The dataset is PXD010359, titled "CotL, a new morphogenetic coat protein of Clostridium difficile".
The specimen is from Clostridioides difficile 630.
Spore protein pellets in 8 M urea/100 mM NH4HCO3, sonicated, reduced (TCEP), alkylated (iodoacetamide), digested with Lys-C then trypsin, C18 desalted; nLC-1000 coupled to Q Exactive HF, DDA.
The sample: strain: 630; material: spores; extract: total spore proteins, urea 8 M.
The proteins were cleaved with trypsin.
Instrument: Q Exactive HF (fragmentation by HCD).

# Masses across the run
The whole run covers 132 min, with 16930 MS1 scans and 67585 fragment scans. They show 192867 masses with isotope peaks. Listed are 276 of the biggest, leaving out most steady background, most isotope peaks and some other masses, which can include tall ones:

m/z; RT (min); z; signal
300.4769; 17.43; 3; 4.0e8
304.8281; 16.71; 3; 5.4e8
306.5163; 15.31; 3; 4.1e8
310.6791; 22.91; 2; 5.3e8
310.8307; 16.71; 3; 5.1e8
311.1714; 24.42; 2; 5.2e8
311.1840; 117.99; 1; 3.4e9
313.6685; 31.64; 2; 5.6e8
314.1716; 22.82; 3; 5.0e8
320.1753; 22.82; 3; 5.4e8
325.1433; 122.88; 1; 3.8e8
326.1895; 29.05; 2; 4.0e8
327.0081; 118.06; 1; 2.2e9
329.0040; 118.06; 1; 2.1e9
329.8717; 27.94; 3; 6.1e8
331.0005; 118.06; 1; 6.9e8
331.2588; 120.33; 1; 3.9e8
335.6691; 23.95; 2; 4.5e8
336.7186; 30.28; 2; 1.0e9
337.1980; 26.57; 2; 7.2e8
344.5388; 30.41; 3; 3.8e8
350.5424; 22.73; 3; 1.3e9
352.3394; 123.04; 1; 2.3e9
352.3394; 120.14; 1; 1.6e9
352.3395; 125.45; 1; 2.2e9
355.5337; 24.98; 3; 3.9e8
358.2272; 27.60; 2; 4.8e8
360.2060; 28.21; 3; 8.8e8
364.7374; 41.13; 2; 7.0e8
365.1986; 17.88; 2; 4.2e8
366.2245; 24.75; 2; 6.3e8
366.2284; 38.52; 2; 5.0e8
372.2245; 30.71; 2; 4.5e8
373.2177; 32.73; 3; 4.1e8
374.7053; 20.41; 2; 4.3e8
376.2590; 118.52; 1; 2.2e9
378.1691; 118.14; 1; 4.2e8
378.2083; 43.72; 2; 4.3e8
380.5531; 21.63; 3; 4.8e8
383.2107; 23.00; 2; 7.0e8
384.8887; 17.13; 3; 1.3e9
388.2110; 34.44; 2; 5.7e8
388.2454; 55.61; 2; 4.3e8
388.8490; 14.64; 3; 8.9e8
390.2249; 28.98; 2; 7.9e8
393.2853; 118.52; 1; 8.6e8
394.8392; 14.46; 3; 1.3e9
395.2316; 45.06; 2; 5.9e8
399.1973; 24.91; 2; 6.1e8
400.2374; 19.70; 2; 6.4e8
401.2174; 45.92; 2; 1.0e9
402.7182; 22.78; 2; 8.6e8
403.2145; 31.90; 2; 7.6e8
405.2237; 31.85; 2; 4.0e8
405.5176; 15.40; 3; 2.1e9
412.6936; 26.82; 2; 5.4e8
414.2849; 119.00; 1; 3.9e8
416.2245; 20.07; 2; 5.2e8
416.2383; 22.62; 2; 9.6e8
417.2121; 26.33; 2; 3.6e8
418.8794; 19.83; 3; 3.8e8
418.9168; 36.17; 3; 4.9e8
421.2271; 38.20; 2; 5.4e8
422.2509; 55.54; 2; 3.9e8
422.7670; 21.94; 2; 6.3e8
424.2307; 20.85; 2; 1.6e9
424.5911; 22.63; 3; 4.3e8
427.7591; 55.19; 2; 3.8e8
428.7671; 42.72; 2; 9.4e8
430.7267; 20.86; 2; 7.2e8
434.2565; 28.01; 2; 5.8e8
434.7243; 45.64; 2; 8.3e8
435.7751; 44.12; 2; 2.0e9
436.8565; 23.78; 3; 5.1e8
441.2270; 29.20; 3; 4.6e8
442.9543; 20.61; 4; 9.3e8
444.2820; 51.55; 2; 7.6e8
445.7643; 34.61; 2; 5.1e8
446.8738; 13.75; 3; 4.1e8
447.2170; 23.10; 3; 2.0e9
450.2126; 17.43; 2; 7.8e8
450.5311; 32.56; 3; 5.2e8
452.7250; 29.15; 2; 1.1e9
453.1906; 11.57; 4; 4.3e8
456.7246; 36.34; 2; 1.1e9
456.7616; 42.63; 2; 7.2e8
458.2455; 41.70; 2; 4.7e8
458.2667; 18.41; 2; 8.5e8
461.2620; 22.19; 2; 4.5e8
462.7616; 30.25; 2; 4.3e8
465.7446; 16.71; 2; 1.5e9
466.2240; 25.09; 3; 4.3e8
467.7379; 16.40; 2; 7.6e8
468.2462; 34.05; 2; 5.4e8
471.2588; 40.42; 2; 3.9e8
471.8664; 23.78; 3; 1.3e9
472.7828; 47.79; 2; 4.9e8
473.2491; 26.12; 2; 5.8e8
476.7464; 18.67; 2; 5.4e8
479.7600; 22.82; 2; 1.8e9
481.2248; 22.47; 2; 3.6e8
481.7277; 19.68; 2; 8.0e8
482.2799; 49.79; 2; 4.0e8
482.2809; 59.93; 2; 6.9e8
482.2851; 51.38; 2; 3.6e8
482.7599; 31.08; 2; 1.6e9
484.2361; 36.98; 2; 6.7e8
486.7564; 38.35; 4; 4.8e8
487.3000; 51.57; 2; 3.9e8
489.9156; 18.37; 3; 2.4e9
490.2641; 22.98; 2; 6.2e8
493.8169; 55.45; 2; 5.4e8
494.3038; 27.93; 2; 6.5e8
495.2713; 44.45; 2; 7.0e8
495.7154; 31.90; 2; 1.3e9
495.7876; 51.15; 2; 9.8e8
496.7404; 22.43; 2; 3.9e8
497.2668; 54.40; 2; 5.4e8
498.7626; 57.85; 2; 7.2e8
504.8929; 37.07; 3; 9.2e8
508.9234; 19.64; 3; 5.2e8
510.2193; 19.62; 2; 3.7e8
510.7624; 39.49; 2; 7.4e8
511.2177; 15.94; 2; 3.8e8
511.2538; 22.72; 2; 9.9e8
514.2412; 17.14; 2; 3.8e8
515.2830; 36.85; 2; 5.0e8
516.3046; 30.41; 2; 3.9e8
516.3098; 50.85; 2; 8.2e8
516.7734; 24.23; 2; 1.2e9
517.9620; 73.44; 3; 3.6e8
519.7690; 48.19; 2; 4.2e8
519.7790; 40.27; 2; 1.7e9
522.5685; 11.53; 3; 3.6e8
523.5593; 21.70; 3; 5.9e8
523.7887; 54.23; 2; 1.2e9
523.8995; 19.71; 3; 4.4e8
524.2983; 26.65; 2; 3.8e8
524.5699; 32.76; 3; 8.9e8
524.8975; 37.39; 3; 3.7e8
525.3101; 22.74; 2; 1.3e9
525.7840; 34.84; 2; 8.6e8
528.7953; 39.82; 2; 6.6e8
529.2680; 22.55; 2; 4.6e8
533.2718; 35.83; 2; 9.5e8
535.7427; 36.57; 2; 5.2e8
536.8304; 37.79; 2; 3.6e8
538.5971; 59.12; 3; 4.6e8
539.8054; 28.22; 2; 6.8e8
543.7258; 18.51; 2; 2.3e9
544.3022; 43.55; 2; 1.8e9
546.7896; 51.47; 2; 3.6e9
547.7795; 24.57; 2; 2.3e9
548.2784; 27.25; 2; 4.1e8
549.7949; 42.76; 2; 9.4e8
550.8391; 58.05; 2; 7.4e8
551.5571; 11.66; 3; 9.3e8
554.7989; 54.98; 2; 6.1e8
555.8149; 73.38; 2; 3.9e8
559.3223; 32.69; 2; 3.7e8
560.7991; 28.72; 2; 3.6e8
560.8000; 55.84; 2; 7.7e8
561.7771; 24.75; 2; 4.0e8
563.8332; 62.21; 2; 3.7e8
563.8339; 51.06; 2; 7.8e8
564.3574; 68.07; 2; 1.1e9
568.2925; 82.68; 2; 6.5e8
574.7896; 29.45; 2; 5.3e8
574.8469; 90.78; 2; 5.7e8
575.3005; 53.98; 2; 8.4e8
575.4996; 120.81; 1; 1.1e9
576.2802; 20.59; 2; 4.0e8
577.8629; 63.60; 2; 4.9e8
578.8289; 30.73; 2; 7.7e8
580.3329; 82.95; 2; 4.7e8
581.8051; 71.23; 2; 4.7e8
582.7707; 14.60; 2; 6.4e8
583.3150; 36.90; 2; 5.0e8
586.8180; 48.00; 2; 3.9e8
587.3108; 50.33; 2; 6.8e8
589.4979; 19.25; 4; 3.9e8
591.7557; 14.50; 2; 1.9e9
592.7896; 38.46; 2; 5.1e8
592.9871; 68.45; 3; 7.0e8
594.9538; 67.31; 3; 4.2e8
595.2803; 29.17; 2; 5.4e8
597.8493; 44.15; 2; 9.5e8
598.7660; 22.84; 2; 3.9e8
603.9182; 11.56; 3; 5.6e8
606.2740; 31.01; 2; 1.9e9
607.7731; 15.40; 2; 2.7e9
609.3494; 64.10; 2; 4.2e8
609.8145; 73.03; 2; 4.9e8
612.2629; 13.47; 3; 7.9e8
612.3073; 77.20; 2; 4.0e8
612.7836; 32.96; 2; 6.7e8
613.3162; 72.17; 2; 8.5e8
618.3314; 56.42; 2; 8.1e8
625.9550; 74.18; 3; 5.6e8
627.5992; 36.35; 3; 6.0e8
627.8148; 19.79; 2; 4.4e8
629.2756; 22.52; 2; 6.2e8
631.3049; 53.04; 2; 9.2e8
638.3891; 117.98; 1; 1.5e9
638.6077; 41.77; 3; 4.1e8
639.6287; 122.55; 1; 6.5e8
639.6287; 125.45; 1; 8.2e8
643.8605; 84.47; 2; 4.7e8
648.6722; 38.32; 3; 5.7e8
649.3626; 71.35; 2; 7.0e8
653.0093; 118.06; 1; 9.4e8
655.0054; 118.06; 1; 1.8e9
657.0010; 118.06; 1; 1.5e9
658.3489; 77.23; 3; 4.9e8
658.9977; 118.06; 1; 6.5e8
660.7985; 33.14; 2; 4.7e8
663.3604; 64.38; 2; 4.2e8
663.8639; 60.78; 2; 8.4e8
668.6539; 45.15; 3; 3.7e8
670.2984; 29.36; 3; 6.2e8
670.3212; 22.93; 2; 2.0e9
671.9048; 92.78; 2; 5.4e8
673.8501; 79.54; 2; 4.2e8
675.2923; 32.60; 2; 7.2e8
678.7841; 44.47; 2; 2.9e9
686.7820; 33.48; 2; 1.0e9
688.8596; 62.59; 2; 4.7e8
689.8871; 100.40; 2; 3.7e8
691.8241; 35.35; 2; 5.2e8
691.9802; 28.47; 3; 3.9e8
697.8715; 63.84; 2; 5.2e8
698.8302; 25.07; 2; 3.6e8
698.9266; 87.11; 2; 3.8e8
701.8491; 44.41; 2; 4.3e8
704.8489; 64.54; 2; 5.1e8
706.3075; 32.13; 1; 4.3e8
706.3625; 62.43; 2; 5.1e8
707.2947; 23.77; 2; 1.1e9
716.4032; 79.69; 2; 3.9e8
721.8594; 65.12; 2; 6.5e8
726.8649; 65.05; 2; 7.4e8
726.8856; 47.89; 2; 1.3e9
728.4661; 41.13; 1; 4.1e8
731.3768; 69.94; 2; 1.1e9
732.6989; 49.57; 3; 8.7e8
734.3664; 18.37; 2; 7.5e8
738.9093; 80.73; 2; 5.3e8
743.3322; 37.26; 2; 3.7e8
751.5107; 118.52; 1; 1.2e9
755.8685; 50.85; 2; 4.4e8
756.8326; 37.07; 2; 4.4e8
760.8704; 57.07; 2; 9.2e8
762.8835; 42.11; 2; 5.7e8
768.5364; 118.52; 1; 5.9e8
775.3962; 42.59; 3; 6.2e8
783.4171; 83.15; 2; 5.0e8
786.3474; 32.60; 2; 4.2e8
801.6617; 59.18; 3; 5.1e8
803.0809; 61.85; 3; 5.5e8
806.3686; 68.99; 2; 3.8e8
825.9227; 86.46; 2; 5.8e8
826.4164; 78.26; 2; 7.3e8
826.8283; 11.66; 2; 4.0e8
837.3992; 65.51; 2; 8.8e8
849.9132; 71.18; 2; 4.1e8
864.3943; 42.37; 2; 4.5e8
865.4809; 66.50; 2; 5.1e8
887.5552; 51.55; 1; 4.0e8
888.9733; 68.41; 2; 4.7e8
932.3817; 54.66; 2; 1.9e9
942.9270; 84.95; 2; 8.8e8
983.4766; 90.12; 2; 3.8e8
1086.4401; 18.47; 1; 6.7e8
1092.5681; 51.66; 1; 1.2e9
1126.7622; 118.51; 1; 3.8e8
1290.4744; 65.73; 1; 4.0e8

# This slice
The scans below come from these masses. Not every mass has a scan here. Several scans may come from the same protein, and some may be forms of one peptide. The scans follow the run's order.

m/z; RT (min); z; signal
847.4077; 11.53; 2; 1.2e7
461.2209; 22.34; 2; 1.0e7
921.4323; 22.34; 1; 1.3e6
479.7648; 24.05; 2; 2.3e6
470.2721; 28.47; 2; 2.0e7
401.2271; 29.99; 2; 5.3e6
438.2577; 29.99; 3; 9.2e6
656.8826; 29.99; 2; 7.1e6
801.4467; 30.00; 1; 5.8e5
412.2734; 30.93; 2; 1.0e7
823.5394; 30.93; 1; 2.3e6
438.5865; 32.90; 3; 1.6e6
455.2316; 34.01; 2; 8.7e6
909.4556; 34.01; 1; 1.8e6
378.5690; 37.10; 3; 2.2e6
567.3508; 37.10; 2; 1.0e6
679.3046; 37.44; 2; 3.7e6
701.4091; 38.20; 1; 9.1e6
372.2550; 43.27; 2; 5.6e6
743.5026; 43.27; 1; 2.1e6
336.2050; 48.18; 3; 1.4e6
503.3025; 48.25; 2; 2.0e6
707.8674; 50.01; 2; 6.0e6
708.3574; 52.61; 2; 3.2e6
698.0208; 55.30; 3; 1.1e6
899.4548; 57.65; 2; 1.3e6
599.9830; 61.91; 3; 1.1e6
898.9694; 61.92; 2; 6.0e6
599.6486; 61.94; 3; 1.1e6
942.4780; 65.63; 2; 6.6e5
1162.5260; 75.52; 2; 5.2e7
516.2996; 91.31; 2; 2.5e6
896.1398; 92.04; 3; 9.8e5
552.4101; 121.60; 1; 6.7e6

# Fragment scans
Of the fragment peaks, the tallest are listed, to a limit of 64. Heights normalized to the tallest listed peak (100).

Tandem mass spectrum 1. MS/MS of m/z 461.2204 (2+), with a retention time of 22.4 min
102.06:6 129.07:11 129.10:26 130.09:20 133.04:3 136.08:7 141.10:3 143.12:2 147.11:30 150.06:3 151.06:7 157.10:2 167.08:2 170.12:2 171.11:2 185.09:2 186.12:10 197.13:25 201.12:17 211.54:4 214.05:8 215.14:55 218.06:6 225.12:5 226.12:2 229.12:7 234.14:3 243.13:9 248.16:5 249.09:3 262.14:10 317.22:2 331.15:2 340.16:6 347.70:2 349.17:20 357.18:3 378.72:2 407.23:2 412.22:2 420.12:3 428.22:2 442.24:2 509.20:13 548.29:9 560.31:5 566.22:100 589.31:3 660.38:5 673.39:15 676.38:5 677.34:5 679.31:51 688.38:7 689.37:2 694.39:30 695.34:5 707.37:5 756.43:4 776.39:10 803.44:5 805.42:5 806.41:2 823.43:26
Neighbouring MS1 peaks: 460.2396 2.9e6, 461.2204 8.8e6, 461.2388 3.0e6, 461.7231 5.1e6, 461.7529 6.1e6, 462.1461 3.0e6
Candidate: EIIGC[Carbamidomethyl]SDK 0.99
Protein: Stage III sporulation protein AA (spoIIIAA, Q18B54)
Marked peaks: 102.06 [a1], 129.10 [y1-H2O], 130.09 [y1-NH3], 133.04 [C(cam) immonium], 143.12 [internal IG-CO], 147.11 [y1], 171.11 [internal IG], 215.14 [a2], 218.06 [internal GC[Carbamidomethyl]], 225.12 [b2-H2O], 243.13 [b2], 262.14 [y2], 340.16 [y6++], 349.17 [y3], 420.12 [internal GC[Carbamidomethyl]SD], 509.20 [y4], 566.22 [y5], 679.31 [y6]

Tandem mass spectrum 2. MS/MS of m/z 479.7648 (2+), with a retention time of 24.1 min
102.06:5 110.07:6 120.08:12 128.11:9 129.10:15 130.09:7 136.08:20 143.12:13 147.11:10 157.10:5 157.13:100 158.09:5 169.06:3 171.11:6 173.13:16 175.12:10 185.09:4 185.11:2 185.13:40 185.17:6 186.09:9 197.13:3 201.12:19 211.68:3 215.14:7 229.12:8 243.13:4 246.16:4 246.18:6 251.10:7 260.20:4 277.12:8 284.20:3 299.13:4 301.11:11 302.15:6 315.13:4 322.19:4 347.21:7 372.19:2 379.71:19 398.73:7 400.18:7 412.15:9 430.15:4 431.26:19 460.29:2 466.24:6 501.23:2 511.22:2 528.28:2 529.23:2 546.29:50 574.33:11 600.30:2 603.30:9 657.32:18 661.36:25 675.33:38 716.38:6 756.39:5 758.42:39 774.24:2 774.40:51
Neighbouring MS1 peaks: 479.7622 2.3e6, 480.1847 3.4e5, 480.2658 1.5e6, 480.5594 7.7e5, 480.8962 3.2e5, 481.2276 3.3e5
Candidate: AIVEDGQVK 0.99
Protein: Stage III sporulation protein AA (spoIIIAA, Q18B54)
Marked peaks: 102.06 [E immonium], 129.10 [y1-H2O], 130.09 [y1-NH3], 147.11 [y1], 157.13 [a2], 158.09 [internal GQ-CO], 185.13 [b2], 186.09 [internal GQ], 229.12 [internal VE], 246.18 [y2], 284.20 [b3], 301.11 [internal DGQ], 400.18 [internal DGQV], 430.15 [internal EDGQ], 431.26 [y4], 546.29 [y5], 657.32 [y6-H2O], 675.33 [y6], 756.39 [y7-H2O], 774.40 [y7]
Likely also present: VTPSNIATR, 2+, precursor 479.77. Ions: 175.12 [y1], 201.12 [b2], 347.21 [y3], 460.29 [y4], 574.33 [y5], 661.36 [y6], 758.42 [y7]

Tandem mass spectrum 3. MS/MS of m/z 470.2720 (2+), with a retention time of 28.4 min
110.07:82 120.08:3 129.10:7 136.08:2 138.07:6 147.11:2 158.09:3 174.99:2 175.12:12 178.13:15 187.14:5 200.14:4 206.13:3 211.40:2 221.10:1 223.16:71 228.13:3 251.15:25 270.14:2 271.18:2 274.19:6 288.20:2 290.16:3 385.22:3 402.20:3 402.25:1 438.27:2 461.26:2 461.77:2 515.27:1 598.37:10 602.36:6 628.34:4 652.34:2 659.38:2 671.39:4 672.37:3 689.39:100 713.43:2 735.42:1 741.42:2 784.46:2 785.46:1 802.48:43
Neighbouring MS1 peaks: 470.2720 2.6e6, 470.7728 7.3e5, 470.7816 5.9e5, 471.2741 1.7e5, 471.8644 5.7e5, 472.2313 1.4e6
Candidate: HISSLNIR 0.99
Protein: Stage III sporulation protein AA (spoIIIAA, Q18B54)
Marked peaks: 110.07 [H immonium], 158.09 [y1-NH3], 175.12 [y1], 200.14 [internal LN-CO], 223.16 [a2], 228.13 [internal LN], 251.15 [b2], 271.18 [y2-NH3], 288.20 [y2], 385.22 [y3-NH3], 402.20 [internal SSLN], 402.25 [y3], 461.26 [prec-H2O++], 602.36 [y5], 652.34 [b6], 671.39 [y6-H2O], 672.37 [y6-NH3], 689.39 [y6], 784.46 [y7-H2O], 785.46 [y7-NH3], 802.48 [y7]

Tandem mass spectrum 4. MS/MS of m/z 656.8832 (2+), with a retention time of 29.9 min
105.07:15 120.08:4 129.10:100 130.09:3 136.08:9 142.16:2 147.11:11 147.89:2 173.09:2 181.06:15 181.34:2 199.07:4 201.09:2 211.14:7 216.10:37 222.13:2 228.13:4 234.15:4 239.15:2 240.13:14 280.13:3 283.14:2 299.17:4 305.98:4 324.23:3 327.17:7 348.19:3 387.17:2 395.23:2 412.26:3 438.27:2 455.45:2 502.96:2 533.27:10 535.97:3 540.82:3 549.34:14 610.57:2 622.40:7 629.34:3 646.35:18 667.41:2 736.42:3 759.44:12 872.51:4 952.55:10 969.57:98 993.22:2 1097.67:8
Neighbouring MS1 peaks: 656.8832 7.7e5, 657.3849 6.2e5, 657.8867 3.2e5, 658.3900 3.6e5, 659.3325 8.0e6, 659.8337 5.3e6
Candidate: SQKPLILNANSK 0.99
Protein: Stage III sporulation protein AA (spoIIIAA, Q18B54)
Marked peaks: 129.10 [y1-H2O], 130.09 [y1-NH3], 147.11 [y1], 199.07 [b2-NH3], 211.14 [internal PL], 216.10 [b2], 228.13 [internal LN], 234.15 [y2], 299.17 [internal LNA], 324.23 [internal PLI], 327.17 [b3-NH3], 348.19 [y3], 387.17 [internal NANS], 412.26 [internal ILNA], 533.27 [y5], 540.82 [y10-NH3++], 549.34 [y10++], 622.40 [internal PLILNA], 646.35 [y6], 667.41 [b6], 759.44 [y7], 872.51 [y8], 952.55 [y9-NH3], 969.57 [y9], 1097.67 [y10]

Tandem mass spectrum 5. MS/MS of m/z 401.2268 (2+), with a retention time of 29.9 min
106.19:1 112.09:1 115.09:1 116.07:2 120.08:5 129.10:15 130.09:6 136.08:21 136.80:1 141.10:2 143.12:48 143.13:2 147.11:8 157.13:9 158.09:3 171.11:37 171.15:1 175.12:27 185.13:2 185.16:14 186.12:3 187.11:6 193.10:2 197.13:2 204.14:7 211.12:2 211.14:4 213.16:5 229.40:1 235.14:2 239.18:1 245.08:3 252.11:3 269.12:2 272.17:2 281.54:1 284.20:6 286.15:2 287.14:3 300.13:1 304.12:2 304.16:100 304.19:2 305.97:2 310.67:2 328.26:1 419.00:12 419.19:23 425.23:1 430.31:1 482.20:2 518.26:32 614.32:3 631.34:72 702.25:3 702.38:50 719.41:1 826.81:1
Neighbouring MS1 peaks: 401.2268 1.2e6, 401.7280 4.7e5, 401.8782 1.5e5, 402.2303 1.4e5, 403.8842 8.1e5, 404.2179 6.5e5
Candidate: VALVDER 0.99
Protein: Stage III sporulation protein AA (spoIIIAA, Q18B54)
Marked peaks: 112.09 [R-NH3 immonium], 143.12 [a2], 157.13 [internal AL-CO], 158.09 [y1-NH3], 171.11 [b2], 175.12 [y1], 185.13 [internal AL], 185.16 [internal LV-CO], 213.16 [internal LV], 245.08 [internal DE], 284.20 [b3], 286.15 [y2-H2O], 287.14 [y2-NH3], 304.16 [y2], 419.19 [y3], 518.26 [y4], 614.32 [y5-NH3], 631.34 [y5], 702.38 [y6]

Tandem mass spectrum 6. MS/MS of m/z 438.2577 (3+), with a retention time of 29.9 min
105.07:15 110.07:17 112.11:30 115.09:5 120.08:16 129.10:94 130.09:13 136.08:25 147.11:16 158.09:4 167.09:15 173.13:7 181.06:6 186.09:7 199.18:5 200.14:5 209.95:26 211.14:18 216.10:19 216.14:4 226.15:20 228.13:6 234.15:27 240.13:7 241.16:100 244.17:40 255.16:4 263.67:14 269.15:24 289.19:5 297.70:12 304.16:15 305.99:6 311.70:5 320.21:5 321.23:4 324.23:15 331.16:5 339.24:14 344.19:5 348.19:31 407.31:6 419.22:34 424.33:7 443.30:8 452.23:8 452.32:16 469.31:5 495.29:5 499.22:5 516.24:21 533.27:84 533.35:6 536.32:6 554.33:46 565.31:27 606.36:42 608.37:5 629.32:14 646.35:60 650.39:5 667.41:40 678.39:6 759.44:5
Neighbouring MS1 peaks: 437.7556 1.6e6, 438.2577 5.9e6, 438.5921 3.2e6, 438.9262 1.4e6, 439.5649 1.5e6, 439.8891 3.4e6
The same neutral mass as scan 4, at another charge and at about the same time. The peaks in common include scan 4's b2, b6, y1, y2, y3, y5, y6 and y7.
Candidate: SQKPLILNANSK 0.99
Protein: Stage III sporulation protein AA (spoIIIAA, Q18B54)
Marked peaks: 129.10 [y1-H2O], 130.09 [y1-NH3], 147.11 [y1], 216.10 [b2], 216.14 [y2-H2O], 234.15 [y2], 324.23 [internal PLI], 331.16 [y3-NH3], 339.24 [internal KPL], 344.19 [b3], 348.19 [y3], 419.22 [y4], 452.32 [internal KPLI], 516.24 [y5-NH3], 533.27 [y5], 536.32 [b5-H2O], 554.33 [b5], 629.32 [y6-NH3], 646.35 [y6], 650.39 [b6-NH3], 667.41 [b6], 759.44 [y7]

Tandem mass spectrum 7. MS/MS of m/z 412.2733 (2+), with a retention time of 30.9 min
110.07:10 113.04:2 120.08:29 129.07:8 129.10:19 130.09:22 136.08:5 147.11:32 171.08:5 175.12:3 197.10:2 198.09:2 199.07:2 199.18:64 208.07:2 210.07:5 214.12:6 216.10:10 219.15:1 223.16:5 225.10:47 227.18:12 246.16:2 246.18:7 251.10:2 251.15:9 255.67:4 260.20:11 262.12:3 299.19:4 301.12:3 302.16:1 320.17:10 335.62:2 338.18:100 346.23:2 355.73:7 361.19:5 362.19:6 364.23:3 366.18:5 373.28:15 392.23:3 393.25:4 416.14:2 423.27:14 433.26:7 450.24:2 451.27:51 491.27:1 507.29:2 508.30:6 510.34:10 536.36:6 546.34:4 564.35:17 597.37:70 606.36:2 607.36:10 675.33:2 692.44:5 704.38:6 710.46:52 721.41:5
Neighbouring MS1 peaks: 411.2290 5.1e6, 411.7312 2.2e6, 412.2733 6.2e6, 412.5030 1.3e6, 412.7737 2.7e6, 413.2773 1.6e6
Candidate: ILSHIIK 0.90
Protein: Stage III sporulation protein AA (spoIIIAA, Q18B54)
Marked peaks: 110.07 [H immonium], 129.10 [y1-H2O], 130.09 [y1-NH3], 147.11 [y1], 197.10 [internal SH-CO], 199.18 [a2], 223.16 [internal HI-CO], 225.10 [internal SH], 227.18 [b2], 251.15 [internal HI], 255.67 [y4++], 260.20 [y2], 299.19 [y5++], 320.17 [internal LSH-H2O], 338.18 [internal LSH], 355.73 [y6++], 364.23 [internal HII], 373.28 [y3], 423.27 [a4], 433.26 [b4-H2O], 451.27 [b4], 510.34 [y4], 536.36 [a5], 546.34 [b5-H2O], 564.35 [b5], 597.37 [y5], 692.44 [y6-H2O], 710.46 [y6]

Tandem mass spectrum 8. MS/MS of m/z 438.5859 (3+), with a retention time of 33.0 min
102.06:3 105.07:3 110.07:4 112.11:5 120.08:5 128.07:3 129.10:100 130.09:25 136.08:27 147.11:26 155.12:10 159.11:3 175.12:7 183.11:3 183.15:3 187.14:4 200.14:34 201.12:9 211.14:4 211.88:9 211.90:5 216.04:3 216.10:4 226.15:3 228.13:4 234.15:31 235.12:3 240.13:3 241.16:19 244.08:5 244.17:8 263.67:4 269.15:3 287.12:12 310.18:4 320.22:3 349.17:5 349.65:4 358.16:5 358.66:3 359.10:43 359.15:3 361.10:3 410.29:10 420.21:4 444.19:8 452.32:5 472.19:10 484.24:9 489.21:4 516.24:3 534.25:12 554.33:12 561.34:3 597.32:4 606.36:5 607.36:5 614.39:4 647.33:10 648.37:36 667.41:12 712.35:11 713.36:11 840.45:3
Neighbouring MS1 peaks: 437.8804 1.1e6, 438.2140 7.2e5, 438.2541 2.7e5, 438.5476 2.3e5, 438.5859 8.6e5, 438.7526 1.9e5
Relative to scan 4, the neutral mass is about 0.98 Da heavier. Shared peaks include that scan's b2, b6, y1 and y2. Shifted by that mass: scan 4's y3 to 349.17, y5 to 534.25, y6 to 647.33.
Candidate: SQKPLILNAN[Deamidated]SK 0.99
Protein: Stage III sporulation protein AA (spoIIIAA, Q18B54)
Marked peaks: 129.10 [y1-H2O], 130.09 [y1-NH3], 147.11 [y1], 216.10 [b2], 234.15 [y2], 349.17 [y3], 420.21 [y4], 452.32 [internal KPLI], 516.24 [y5-H2O], 534.25 [y5], 554.33 [b5], 647.33 [y6], 667.41 [b6]

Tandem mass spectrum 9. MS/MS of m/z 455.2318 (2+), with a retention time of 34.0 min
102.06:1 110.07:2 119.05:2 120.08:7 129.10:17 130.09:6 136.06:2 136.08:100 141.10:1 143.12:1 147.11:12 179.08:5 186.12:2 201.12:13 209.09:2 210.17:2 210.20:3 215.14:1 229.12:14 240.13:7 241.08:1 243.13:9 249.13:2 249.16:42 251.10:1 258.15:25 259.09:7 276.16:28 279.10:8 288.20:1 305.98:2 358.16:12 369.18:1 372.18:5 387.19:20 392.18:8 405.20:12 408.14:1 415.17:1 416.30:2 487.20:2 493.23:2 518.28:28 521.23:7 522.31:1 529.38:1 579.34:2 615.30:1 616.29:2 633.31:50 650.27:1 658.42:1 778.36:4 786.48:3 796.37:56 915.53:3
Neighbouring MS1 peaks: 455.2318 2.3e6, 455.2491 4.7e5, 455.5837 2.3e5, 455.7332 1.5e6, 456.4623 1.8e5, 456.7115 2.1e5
Candidate: IYDLEEK 0.95
Protein: Stage III sporulation protein AA (spoIIIAA, Q18B54)
Marked peaks: 102.06 [E immonium], 129.10 [y1-H2O], 130.09 [y1-NH3], 136.08 [Y immonium], 147.11 [y1], 201.12 [internal DL-CO], 215.14 [internal LE-CO], 229.12 [internal DL], 241.08 [internal EE-H2O], 243.13 [internal LE], 249.16 [a2], 251.10 [internal YD-CO], 258.15 [y2-H2O], 259.09 [internal EE], 276.16 [y2], 279.10 [internal YD], 358.16 [internal DLE], 372.18 [internal LEE], 387.19 [y3-H2O], 392.18 [b3], 405.20 [y3], 487.20 [internal DLEE], 518.28 [y4], 521.23 [internal YDLE], 615.30 [y5-H2O], 633.31 [y5], 778.36 [y6-H2O], 796.37 [y6]

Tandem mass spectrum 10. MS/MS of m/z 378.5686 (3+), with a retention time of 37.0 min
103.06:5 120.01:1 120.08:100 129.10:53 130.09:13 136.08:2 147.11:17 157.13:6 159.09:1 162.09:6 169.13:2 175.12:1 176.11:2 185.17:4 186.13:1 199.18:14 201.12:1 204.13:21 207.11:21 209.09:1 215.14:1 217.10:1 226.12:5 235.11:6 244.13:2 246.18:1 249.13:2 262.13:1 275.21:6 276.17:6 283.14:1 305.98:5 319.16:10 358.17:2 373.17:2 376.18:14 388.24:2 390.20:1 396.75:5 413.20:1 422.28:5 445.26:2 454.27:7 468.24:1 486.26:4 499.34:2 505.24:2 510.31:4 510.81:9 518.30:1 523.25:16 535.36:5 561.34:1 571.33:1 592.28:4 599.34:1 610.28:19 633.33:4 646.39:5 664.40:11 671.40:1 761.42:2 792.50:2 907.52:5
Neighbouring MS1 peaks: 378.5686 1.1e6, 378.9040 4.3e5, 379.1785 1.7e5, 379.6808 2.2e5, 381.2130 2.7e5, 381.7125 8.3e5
Candidate: LLDKELFKK 0.99
Protein: Stage III sporulation protein AA (spoIIIAA, Q18B54)
Marked peaks: 120.08 [F immonium], 129.10 [y1-H2O], 130.09 [y1-NH3], 147.11 [y1], 199.18 [a2], 244.13 [internal DK], 275.21 [y2], 276.17 [internal FK], 373.17 [internal DKE], 388.24 [y6-NH3++], 390.20 [internal ELF], 396.75 [y6++], 422.28 [y3], 445.26 [y7-H2O++], 454.27 [y7++], 486.26 [internal LDKE], 510.81 [y8++], 518.30 [internal KELF], 535.36 [y4], 599.34 [b5], 646.39 [y5-H2O], 664.40 [y5], 792.50 [y6], 907.52 [y7]

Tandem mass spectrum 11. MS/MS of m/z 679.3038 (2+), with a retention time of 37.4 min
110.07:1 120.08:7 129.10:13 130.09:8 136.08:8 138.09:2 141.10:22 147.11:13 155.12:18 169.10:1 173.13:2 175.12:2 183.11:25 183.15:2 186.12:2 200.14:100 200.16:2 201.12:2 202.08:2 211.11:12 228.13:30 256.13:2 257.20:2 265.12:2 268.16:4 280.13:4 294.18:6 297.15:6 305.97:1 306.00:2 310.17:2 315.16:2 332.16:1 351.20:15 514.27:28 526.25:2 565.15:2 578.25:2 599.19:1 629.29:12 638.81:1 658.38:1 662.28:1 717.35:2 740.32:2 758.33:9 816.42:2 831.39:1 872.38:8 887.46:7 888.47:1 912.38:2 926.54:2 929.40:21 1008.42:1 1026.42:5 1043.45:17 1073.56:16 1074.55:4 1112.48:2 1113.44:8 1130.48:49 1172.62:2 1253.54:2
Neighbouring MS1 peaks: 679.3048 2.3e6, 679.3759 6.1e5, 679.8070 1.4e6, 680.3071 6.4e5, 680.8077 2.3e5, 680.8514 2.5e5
Candidate: NLSNGNEDYGFK 0.99
Protein: Stage III sporulation protein AA (spoIIIAA, Q18B54)
Marked peaks: 120.08 [F immonium], 129.10 [y1-H2O], 130.09 [y1-NH3], 136.08 [Y immonium], 147.11 [y1], 173.13 [internal LS-CO], 183.11 [internal LS-H2O], 200.14 [a2], 201.12 [internal LS], 202.08 [internal SN], 211.11 [b2-NH3], 228.13 [b2], 294.18 [y2], 297.15 [b3-H2O], 315.16 [b3], 351.20 [y3], 514.27 [y4], 629.29 [y5], 740.32 [y6-H2O], 758.33 [y6], 872.38 [y7], 912.38 [y8-NH3], 929.40 [y8], 1026.42 [y9-NH3], 1043.45 [y9], 1112.48 [y10-H2O], 1113.44 [y10-NH3], 1130.48 [y10]

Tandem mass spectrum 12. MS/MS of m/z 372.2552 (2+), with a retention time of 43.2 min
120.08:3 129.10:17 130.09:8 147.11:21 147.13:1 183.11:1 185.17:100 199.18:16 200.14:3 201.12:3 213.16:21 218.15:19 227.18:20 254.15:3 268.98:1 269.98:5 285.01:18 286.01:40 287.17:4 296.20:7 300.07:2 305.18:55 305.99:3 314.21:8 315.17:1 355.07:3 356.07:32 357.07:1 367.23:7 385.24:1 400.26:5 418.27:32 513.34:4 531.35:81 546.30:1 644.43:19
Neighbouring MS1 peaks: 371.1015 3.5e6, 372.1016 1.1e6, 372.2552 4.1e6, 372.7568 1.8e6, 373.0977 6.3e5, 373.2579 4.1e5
Candidate: VIILSAK 0.99
Protein: Stage III sporulation protein AA (spoIIIAA, Q18B54)
Marked peaks: 129.10 [y1-H2O], 130.09 [y1-NH3], 147.11 [y1], 185.17 [a2], 199.18 [internal II-CO], 200.14 [y2-H2O], 201.12 [y2-NH3], 213.16 [b2], 218.15 [y2], 227.18 [internal II], 287.17 [y3-H2O], 305.18 [y3], 314.21 [y6-NH3++], 385.24 [internal ILSA], 400.26 [y4-H2O], 418.27 [y4], 513.34 [y5-H2O], 531.35 [y5], 644.43 [y6]

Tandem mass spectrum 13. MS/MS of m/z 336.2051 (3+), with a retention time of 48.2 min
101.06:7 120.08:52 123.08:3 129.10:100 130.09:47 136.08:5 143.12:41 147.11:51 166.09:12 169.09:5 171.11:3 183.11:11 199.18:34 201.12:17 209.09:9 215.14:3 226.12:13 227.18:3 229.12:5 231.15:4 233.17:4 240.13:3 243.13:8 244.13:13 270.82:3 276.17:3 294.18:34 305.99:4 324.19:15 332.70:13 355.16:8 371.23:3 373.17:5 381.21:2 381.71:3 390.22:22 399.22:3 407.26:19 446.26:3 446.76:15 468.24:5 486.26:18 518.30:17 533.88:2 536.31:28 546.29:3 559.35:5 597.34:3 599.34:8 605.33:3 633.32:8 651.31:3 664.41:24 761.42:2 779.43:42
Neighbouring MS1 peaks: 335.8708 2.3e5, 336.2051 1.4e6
Candidate: LLDKELFK picked at isotope +1 0.99
Protein: Stage III sporulation protein AA (spoIIIAA, Q18B54)
Marked peaks: 120.08 [F immonium], 129.10 [y1-H2O], 130.09 [y1-NH3], 147.11 [y1], 199.18 [a2], 201.12 [internal LD-CO], 215.14 [internal EL-CO], 227.18 [b2], 229.12 [internal LD], 243.13 [internal EL], 244.13 [internal DK], 276.17 [y2-H2O], 294.18 [y2], 324.19 [b3-H2O], 332.70 [y5++], 355.16 [internal DKE-H2O], 371.23 [internal KEL], 373.17 [internal DKE], 381.21 [y6-H2O++], 390.22 [y6++], 407.26 [y3], 446.76 [y7++], 486.26 [internal LDKE], 518.30 [y4-H2O], 536.31 [y4], 599.34 [b5], 664.41 [y5], 761.42 [y6-H2O], 779.43 [y6]

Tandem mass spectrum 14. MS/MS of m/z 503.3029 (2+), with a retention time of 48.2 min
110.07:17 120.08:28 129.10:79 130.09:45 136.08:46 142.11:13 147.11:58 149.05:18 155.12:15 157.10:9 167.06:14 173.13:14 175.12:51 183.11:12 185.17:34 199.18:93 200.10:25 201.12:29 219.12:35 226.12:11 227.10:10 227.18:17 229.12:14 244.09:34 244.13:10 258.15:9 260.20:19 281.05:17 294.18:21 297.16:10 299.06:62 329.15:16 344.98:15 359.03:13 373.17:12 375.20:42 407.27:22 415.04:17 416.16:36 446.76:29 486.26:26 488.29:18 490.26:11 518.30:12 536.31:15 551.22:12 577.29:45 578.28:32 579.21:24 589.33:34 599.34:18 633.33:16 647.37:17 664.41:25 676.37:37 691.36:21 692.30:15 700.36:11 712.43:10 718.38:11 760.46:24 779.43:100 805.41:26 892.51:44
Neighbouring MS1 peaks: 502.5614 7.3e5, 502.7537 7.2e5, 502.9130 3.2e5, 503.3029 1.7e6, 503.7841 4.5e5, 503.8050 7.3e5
Against scan 10, this peptide measures about 128.09 Da lighter. Shared peaks include scan 10's b5 and y1. Moved by the same mass: that scan's y3 to 294.18 (y2 here), y4 to 407.27 (y3 here), y5 to 536.31 (y4 here), y6 to 664.41 (y5 here), y7 to 779.43 (y6 here).
Candidate: LLDKELFK 0.99
Protein: Stage III sporulation protein AA (spoIIIAA, Q18B54)
Marked peaks: 120.08 [F immonium], 129.10 [y1-H2O], 130.09 [y1-NH3], 147.11 [y1], 199.18 [a2], 227.18 [b2], 294.18 [y2], 373.17 [internal DKE], 407.27 [y3], 446.76 [y7++], 486.26 [internal LDKE], 518.30 [y4-H2O], 536.31 [y4], 599.34 [b5], 647.37 [y5-NH3], 664.41 [y5], 712.43 [b6], 779.43 [y6], 892.51 [y7]
Likely also present: YDHYIPETLAER, 3+, precursor 502.91. Ions: 175.12 [y1], 375.20 [y3], 416.16 [b3], 488.29 [y4], 589.33 [y5]

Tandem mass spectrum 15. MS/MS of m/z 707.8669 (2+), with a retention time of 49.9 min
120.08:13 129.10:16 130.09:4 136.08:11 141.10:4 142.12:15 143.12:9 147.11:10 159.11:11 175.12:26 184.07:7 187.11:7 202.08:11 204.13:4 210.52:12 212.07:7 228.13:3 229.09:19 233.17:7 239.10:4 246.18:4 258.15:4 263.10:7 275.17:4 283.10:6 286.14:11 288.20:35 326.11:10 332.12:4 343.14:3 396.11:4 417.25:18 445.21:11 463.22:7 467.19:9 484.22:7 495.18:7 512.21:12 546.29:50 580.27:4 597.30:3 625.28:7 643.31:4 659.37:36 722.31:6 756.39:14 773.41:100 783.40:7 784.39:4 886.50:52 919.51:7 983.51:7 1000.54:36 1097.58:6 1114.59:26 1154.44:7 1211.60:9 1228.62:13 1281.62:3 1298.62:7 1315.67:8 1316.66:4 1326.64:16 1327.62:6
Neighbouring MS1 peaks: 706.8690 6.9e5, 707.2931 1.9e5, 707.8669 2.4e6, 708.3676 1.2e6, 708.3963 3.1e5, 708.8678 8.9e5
Candidate: VSNNNLNIEEIR 0.99
Protein: Stage III sporulation protein AA (spoIIIAA, Q18B54)
Marked peaks: 159.11 [a2], 175.12 [y1], 184.07 [internal SN-H2O], 187.11 [b2], 202.08 [internal SN], 228.13 [internal NL], 229.09 [internal NN], 288.20 [y2], 343.14 [internal NNN], 417.25 [y3], 512.21 [b5-NH3], 546.29 [y4], 659.37 [y5], 756.39 [y6-NH3], 773.41 [y6], 886.50 [y7], 983.51 [y8-NH3], 1000.54 [y8], 1114.59 [y9], 1211.60 [y10-NH3], 1228.62 [y10], 1315.67 [y11]

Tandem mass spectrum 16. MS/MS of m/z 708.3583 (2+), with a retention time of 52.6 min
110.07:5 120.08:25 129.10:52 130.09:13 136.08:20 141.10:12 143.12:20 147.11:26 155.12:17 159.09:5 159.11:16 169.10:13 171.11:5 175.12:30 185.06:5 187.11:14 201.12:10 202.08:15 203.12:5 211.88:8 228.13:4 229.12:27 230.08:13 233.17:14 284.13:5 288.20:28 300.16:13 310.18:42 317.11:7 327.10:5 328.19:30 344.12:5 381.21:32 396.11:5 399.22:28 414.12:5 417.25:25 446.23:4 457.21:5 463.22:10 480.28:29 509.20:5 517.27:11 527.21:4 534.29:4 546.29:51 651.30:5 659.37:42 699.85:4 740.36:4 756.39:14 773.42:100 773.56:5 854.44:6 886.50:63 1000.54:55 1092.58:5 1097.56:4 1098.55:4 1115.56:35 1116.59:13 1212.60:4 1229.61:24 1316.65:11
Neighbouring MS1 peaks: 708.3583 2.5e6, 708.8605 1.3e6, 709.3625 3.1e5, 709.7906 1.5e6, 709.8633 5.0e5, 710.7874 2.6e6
Relative to scan 15, the neutral mass is about 0.98 Da heavier. Shared peaks include that scan's y1, y2, y3, y4, y5, y6, y7 and y8. Shifted by that mass: that scan's y9 to 1115.56, y10 to 1229.61, y11 to 1316.65.
Candidate: VSNN[Deamidated]NLNIEEIR 0.95
Protein: Stage III sporulation protein AA (spoIIIAA, Q18B54)
Marked peaks: 159.11 [a2], 169.10 [b2-H2O], 175.12 [y1], 187.11 [b2], 202.08 [internal SN], 228.13 [internal NL], 230.08 [internal NN[Deamidated]], 284.13 [b3-NH3], 288.20 [y2], 317.11 [internal SNN[Deamidated]], 344.12 [internal NN[Deamidated]N], 417.25 [y3], 457.21 [internal NN[Deamidated]NL], 546.29 [y4], 659.37 [y5], 699.85 [prec-NH3++], 756.39 [y6-NH3], 773.42 [y6], 886.50 [y7], 1000.54 [y8], 1097.56 [y9-H2O], 1098.55 [y9-NH3], 1115.56 [y9], 1229.61 [y10], 1316.65 [y11]

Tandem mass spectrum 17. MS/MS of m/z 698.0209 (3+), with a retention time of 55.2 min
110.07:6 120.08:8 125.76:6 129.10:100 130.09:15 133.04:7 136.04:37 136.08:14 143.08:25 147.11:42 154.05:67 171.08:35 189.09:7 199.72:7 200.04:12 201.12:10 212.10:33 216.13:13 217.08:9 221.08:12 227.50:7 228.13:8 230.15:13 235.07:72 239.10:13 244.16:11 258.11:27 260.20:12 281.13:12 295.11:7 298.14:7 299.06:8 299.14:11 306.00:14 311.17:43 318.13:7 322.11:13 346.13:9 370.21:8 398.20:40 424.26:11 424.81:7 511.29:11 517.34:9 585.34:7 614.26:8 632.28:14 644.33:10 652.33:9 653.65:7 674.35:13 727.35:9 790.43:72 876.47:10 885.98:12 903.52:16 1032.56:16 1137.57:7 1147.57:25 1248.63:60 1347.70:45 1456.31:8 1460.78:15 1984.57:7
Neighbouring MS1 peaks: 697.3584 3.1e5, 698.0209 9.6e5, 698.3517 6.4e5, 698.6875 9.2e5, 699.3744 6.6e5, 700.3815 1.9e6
Candidate: SM[Oxidation]SPNVIVTDEIGSEKEIK 0.99
Protein: Stage III sporulation protein AA (spoIIIAA, Q18B54)
Marked peaks: 129.10 [y1-H2O], 130.09 [y1-NH3], 147.11 [y1], 171.08 [b2-CH4SO], 235.07 [b2], 258.11 [b3-CH4SO], 260.20 [y2], 281.13 [internal SPN-H2O], 299.14 [internal SPN], 311.17 [internal PNV], 322.11 [b3], 346.13 [internal TDE], 398.20 [internal SPNV], 517.34 [y4], 614.26 [b6-H2O], 632.28 [b6], 674.35 [y12++], 727.35 [b7-H2O], 790.43 [y7], 885.98 [y16++], 903.52 [y8], 1032.56 [y9], 1147.57 [y10], 1248.63 [y11], 1347.70 [y12], 1460.78 [y13]

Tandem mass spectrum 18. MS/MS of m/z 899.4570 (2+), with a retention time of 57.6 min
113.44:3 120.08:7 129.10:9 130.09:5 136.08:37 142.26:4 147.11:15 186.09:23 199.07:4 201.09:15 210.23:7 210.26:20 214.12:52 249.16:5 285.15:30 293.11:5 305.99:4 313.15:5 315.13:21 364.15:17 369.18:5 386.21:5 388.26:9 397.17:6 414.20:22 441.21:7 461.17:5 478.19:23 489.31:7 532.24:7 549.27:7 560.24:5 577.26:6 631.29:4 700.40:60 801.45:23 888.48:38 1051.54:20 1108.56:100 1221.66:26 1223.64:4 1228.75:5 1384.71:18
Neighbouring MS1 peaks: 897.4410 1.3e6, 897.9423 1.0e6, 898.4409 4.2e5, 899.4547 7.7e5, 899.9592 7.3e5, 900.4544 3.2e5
Candidate: VNAEYIGYSTPNTGALK 0.99
Protein: ABC-type transport system,spermidine/putrescine solute-binding protein (potD, Q18AM5)
Marked peaks: 129.10 [y1-H2O], 130.09 [y1-NH3], 136.08 [Y immonium], 147.11 [y1], 186.09 [internal NA], 201.09 [internal AE], 214.12 [b2], 285.15 [b3], 293.11 [internal EY], 313.15 [internal TPN], 315.13 [internal NAE], 364.15 [internal AEY], 386.21 [a4], 388.26 [y4], 397.17 [b4-NH3], 414.20 [b4], 441.21 [internal PNTGA], 478.19 [internal NAEY], 489.31 [y5], 549.27 [a5], 560.24 [b5-NH3], 577.26 [b5], 700.40 [y7], 801.45 [y8], 888.48 [y9], 1051.54 [y10], 1108.56 [y11], 1221.66 [y12], 1384.71 [y13]

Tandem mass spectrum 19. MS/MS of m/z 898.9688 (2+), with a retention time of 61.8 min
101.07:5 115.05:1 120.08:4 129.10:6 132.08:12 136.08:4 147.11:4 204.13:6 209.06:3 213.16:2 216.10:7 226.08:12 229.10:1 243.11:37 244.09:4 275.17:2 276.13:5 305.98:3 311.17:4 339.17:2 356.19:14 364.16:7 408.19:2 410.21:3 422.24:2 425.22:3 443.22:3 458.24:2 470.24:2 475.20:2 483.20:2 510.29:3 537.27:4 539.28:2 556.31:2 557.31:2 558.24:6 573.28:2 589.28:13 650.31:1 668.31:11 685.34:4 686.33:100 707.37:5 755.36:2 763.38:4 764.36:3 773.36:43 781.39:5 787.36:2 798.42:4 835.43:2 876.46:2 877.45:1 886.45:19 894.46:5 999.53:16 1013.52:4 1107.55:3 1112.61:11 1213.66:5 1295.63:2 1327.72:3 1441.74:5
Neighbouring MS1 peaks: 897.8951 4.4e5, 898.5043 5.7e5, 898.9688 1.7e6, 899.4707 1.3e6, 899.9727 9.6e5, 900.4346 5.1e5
Candidate: NQINNTLIISPPQC[Carbamidomethyl]GK 0.99
Protein: Stage III sporulation protein AA (spoIIIAA, Q18B54)
Marked peaks: 101.07 [Q immonium], 129.10 [y1-H2O], 147.11 [y1], 204.13 [y2], 216.10 [internal NT], 226.08 [b2-NH3], 229.10 [internal NN], 243.11 [b2], 339.17 [b3-NH3], 356.19 [b3], 364.16 [y3], 443.22 [internal INNT], 470.24 [b4], 475.20 [y4-NH3], 483.20 [internal PPQC[Carbamidomethyl]], 589.28 [y5], 686.33 [y6], 755.36 [y7-H2O], 773.36 [y7], 781.39 [b7-NH3], 886.45 [y8], 894.46 [b8-NH3], 999.53 [y9], 1112.61 [y10], 1213.66 [y11], 1327.72 [y12], 1441.74 [y13]

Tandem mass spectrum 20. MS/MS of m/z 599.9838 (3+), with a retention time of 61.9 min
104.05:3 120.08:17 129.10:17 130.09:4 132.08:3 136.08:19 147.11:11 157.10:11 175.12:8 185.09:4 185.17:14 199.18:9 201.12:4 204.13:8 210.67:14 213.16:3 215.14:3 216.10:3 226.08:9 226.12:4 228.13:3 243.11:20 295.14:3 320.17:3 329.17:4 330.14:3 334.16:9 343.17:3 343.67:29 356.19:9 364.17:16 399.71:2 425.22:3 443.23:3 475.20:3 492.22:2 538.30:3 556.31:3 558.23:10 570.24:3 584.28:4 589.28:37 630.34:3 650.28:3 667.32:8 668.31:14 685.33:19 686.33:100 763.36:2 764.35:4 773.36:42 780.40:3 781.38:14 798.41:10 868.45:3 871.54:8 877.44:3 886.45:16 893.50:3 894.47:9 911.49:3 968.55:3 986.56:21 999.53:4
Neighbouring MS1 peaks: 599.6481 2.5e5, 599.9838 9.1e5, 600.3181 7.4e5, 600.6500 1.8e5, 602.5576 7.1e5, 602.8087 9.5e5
Candidate: NQINNTLIISPPQC[Carbamidomethyl]GK picked at isotope +1 0.99
Protein: Stage III sporulation protein AA (spoIIIAA, Q18B54)
Marked peaks: 129.10 [y1-H2O], 130.09 [y1-NH3], 147.11 [y1], 157.10 [internal SP-CO], 185.09 [internal SP], 201.12 [internal IS], 204.13 [y2], 215.14 [internal TL], 216.10 [internal NT], 226.08 [b2-NH3], 226.12 [internal PQ], 228.13 [internal IN], 243.11 [b2], 295.14 [y5++], 330.14 [internal NNT], 343.67 [y6++], 356.19 [b3], 364.17 [y3], 443.23 [internal INNT], 475.20 [y4-NH3], 492.22 [y4], 584.28 [b5], 589.28 [y5], 667.32 [b6-H2O], 685.33 [b6], 686.33 [y6], 773.36 [y7], 780.40 [b7-H2O], 781.38 [b7-NH3], 798.41 [b7], 868.45 [y8-H2O], 886.45 [y8], 893.50 [b8-H2O], 894.47 [b8-NH3], 911.49 [b8], 999.53 [y9]

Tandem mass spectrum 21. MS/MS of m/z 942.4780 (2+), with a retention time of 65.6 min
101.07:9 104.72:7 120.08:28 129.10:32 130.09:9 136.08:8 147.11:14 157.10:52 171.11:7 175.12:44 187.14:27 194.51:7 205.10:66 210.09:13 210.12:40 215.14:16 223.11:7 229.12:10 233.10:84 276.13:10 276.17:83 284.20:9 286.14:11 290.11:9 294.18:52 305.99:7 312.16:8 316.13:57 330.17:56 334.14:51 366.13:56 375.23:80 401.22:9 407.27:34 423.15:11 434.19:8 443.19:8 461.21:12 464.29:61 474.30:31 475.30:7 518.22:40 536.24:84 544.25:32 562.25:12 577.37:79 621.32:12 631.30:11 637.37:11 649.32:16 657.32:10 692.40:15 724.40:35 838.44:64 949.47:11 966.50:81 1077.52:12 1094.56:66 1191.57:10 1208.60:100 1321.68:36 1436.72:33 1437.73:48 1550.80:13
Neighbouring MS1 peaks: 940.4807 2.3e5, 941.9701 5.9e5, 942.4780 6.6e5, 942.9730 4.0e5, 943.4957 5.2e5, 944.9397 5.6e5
Candidate: TMTLDLNQQNSYVVTR picked at isotope +1 0.90
Protein: Stage III sporulation protein AA (spoIIIAA, Q18B54)
Marked peaks: 101.07 [Q immonium], 136.08 [Y immonium], 175.12 [y1], 187.14 [internal TL-CO], 205.10 [a2], 215.14 [internal TL], 229.12 [internal LD], 233.10 [b2], 276.17 [y2], 312.16 [internal TLD-H2O], 316.13 [b3-H2O], 330.17 [internal TLD], 334.14 [b3], 375.23 [y3], 461.21 [internal MTLD], 474.30 [y4], 544.25 [b5-H2O], 562.25 [b5], 637.37 [y5], 724.40 [y6], 838.44 [y7], 949.47 [y8-NH3], 966.50 [y8], 1094.56 [y9], 1191.57 [y10-NH3], 1208.60 [y10], 1321.68 [y11], 1436.72 [y12], 1437.73 [y12 13C]

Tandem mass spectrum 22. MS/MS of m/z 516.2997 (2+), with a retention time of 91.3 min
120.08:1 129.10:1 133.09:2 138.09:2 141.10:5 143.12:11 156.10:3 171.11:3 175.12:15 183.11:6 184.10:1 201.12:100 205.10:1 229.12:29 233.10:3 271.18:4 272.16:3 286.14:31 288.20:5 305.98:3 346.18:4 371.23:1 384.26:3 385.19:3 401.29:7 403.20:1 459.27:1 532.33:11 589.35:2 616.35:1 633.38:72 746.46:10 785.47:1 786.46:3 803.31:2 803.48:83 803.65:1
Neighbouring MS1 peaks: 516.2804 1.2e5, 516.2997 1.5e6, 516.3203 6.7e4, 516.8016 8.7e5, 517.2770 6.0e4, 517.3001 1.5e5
Candidate: DLGITMLLR 0.99
Protein: Stage III sporulation protein AA (spoIIIAA, Q18B54)
Marked peaks: 143.12 [internal LG-CO], 171.11 [internal LG], 175.12 [y1], 201.12 [a2], 205.10 [internal TM-CO], 229.12 [b2], 233.10 [internal TM], 271.18 [y2-NH3], 272.16 [internal GIT], 286.14 [b3], 288.20 [y2], 346.18 [internal ITM], 384.26 [y3-NH3], 401.29 [y3], 403.20 [internal GITM], 459.27 [internal ITML], 532.33 [y4], 616.35 [y5-NH3], 633.38 [y5], 746.46 [y6], 785.47 [y7-H2O], 786.46 [y7-NH3], 803.48 [y7]

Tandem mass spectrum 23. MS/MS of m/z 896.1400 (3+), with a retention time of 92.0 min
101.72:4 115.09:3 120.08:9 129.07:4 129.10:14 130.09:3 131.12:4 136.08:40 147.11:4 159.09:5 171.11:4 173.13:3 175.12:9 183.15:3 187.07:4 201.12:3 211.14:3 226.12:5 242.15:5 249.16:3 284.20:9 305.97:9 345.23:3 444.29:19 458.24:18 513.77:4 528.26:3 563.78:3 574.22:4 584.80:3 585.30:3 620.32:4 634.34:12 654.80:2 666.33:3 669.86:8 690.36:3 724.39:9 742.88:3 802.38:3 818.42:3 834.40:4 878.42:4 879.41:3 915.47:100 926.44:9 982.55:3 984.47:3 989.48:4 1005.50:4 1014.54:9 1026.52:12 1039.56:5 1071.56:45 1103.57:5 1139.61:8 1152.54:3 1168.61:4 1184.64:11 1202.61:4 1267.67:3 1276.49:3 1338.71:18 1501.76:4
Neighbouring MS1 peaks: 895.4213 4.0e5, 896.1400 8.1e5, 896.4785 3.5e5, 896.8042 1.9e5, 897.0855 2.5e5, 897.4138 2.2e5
Candidate: VALVDERNEIAGAYLGVPQMDVGIR picked at isotope +1 0.99
Protein: Stage III sporulation protein AA (spoIIIAA, Q18B54)
Marked peaks: 129.07 [internal AG], 136.08 [Y immonium], 171.11 [b2], 175.12 [y1], 226.12 [internal PQ], 242.15 [internal IAG], 284.20 [b3], 345.23 [y3], 444.29 [y4], 458.24 [y8++], 513.77 [b9++], 634.34 [b12++], 669.86 [b13++], 690.36 [y6], 742.88 [b14-NH3++], 818.42 [y7], 915.47 [y8], 1014.54 [y9], 1026.52 [b9], 1071.56 [y10], 1139.61 [b10], 1184.64 [y11], 1267.67 [b12], 1338.71 [b13], 1501.76 [b14]

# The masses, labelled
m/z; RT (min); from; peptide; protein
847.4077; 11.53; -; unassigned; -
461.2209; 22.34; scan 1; EIIGC[Carbamidomethyl]SDK; spoIIIAA
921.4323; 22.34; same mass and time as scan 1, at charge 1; EIIGC[Carbamidomethyl]SDK; spoIIIAA
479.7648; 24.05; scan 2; AIVEDGQVK; spoIIIAA
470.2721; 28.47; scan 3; HISSLNIR; spoIIIAA
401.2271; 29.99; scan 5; VALVDER; spoIIIAA
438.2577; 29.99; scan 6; SQKPLILNANSK; spoIIIAA
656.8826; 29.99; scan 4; SQKPLILNANSK; spoIIIAA
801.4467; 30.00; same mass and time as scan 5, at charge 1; VALVDER; spoIIIAA
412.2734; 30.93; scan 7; ILSHIIK; spoIIIAA
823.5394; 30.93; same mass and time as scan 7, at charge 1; ILSHIIK; spoIIIAA
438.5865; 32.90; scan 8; SQKPLILNAN[Deamidated]SK; spoIIIAA
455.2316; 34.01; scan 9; IYDLEEK; spoIIIAA
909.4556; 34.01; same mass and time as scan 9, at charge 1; IYDLEEK; spoIIIAA
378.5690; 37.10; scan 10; LLDKELFKK; spoIIIAA
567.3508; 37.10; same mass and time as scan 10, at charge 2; LLDKELFKK; spoIIIAA
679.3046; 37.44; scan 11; NLSNGNEDYGFK; spoIIIAA
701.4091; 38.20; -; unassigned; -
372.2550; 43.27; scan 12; VIILSAK; spoIIIAA
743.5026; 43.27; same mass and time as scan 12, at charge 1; VIILSAK; spoIIIAA
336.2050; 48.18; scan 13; LLDKELFK picked at isotope +1; spoIIIAA
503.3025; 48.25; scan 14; LLDKELFK; spoIIIAA
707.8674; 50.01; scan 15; VSNNNLNIEEIR; spoIIIAA
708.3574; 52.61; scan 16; VSNN[Deamidated]NLNIEEIR; spoIIIAA
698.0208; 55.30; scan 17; SM[Oxidation]SPNVIVTDEIGSEKEIK; spoIIIAA
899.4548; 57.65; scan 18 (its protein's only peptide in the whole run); VNAEYIGYSTPNTGALK; potD (rests on one peptide)
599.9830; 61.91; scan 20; NQINNTLIISPPQC[Carbamidomethyl]GK picked at isotope +1; spoIIIAA
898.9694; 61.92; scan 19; NQINNTLIISPPQC[Carbamidomethyl]GK; spoIIIAA
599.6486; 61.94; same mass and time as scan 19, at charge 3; NQINNTLIISPPQC[Carbamidomethyl]GK; spoIIIAA
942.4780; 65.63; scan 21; TMTLDLNQQNSYVVTR picked at isotope +1; spoIIIAA
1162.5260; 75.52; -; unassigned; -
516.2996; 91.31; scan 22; DLGITMLLR; spoIIIAA
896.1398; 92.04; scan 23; VALVDERNEIAGAYLGVPQMDVGIR picked at isotope +1; spoIIIAA
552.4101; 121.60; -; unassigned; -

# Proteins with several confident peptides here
- Scans 1, 2, 3, 4, 5, 6, 7, 8, 9, 10, 11, 12, 13, 14, 15, 16, 17, 19, 20, 21, 22 and 23: 17 peptides of Stage III sporulation protein AA (spoIIIAA, Q18B54). These scans cover residues 23-34, 37-48, 56-71, 112-120, 124-131, 135-149, 152-167, 177-188, 192-216, 226-253, 286-301 and 310-316 of its 322 residues.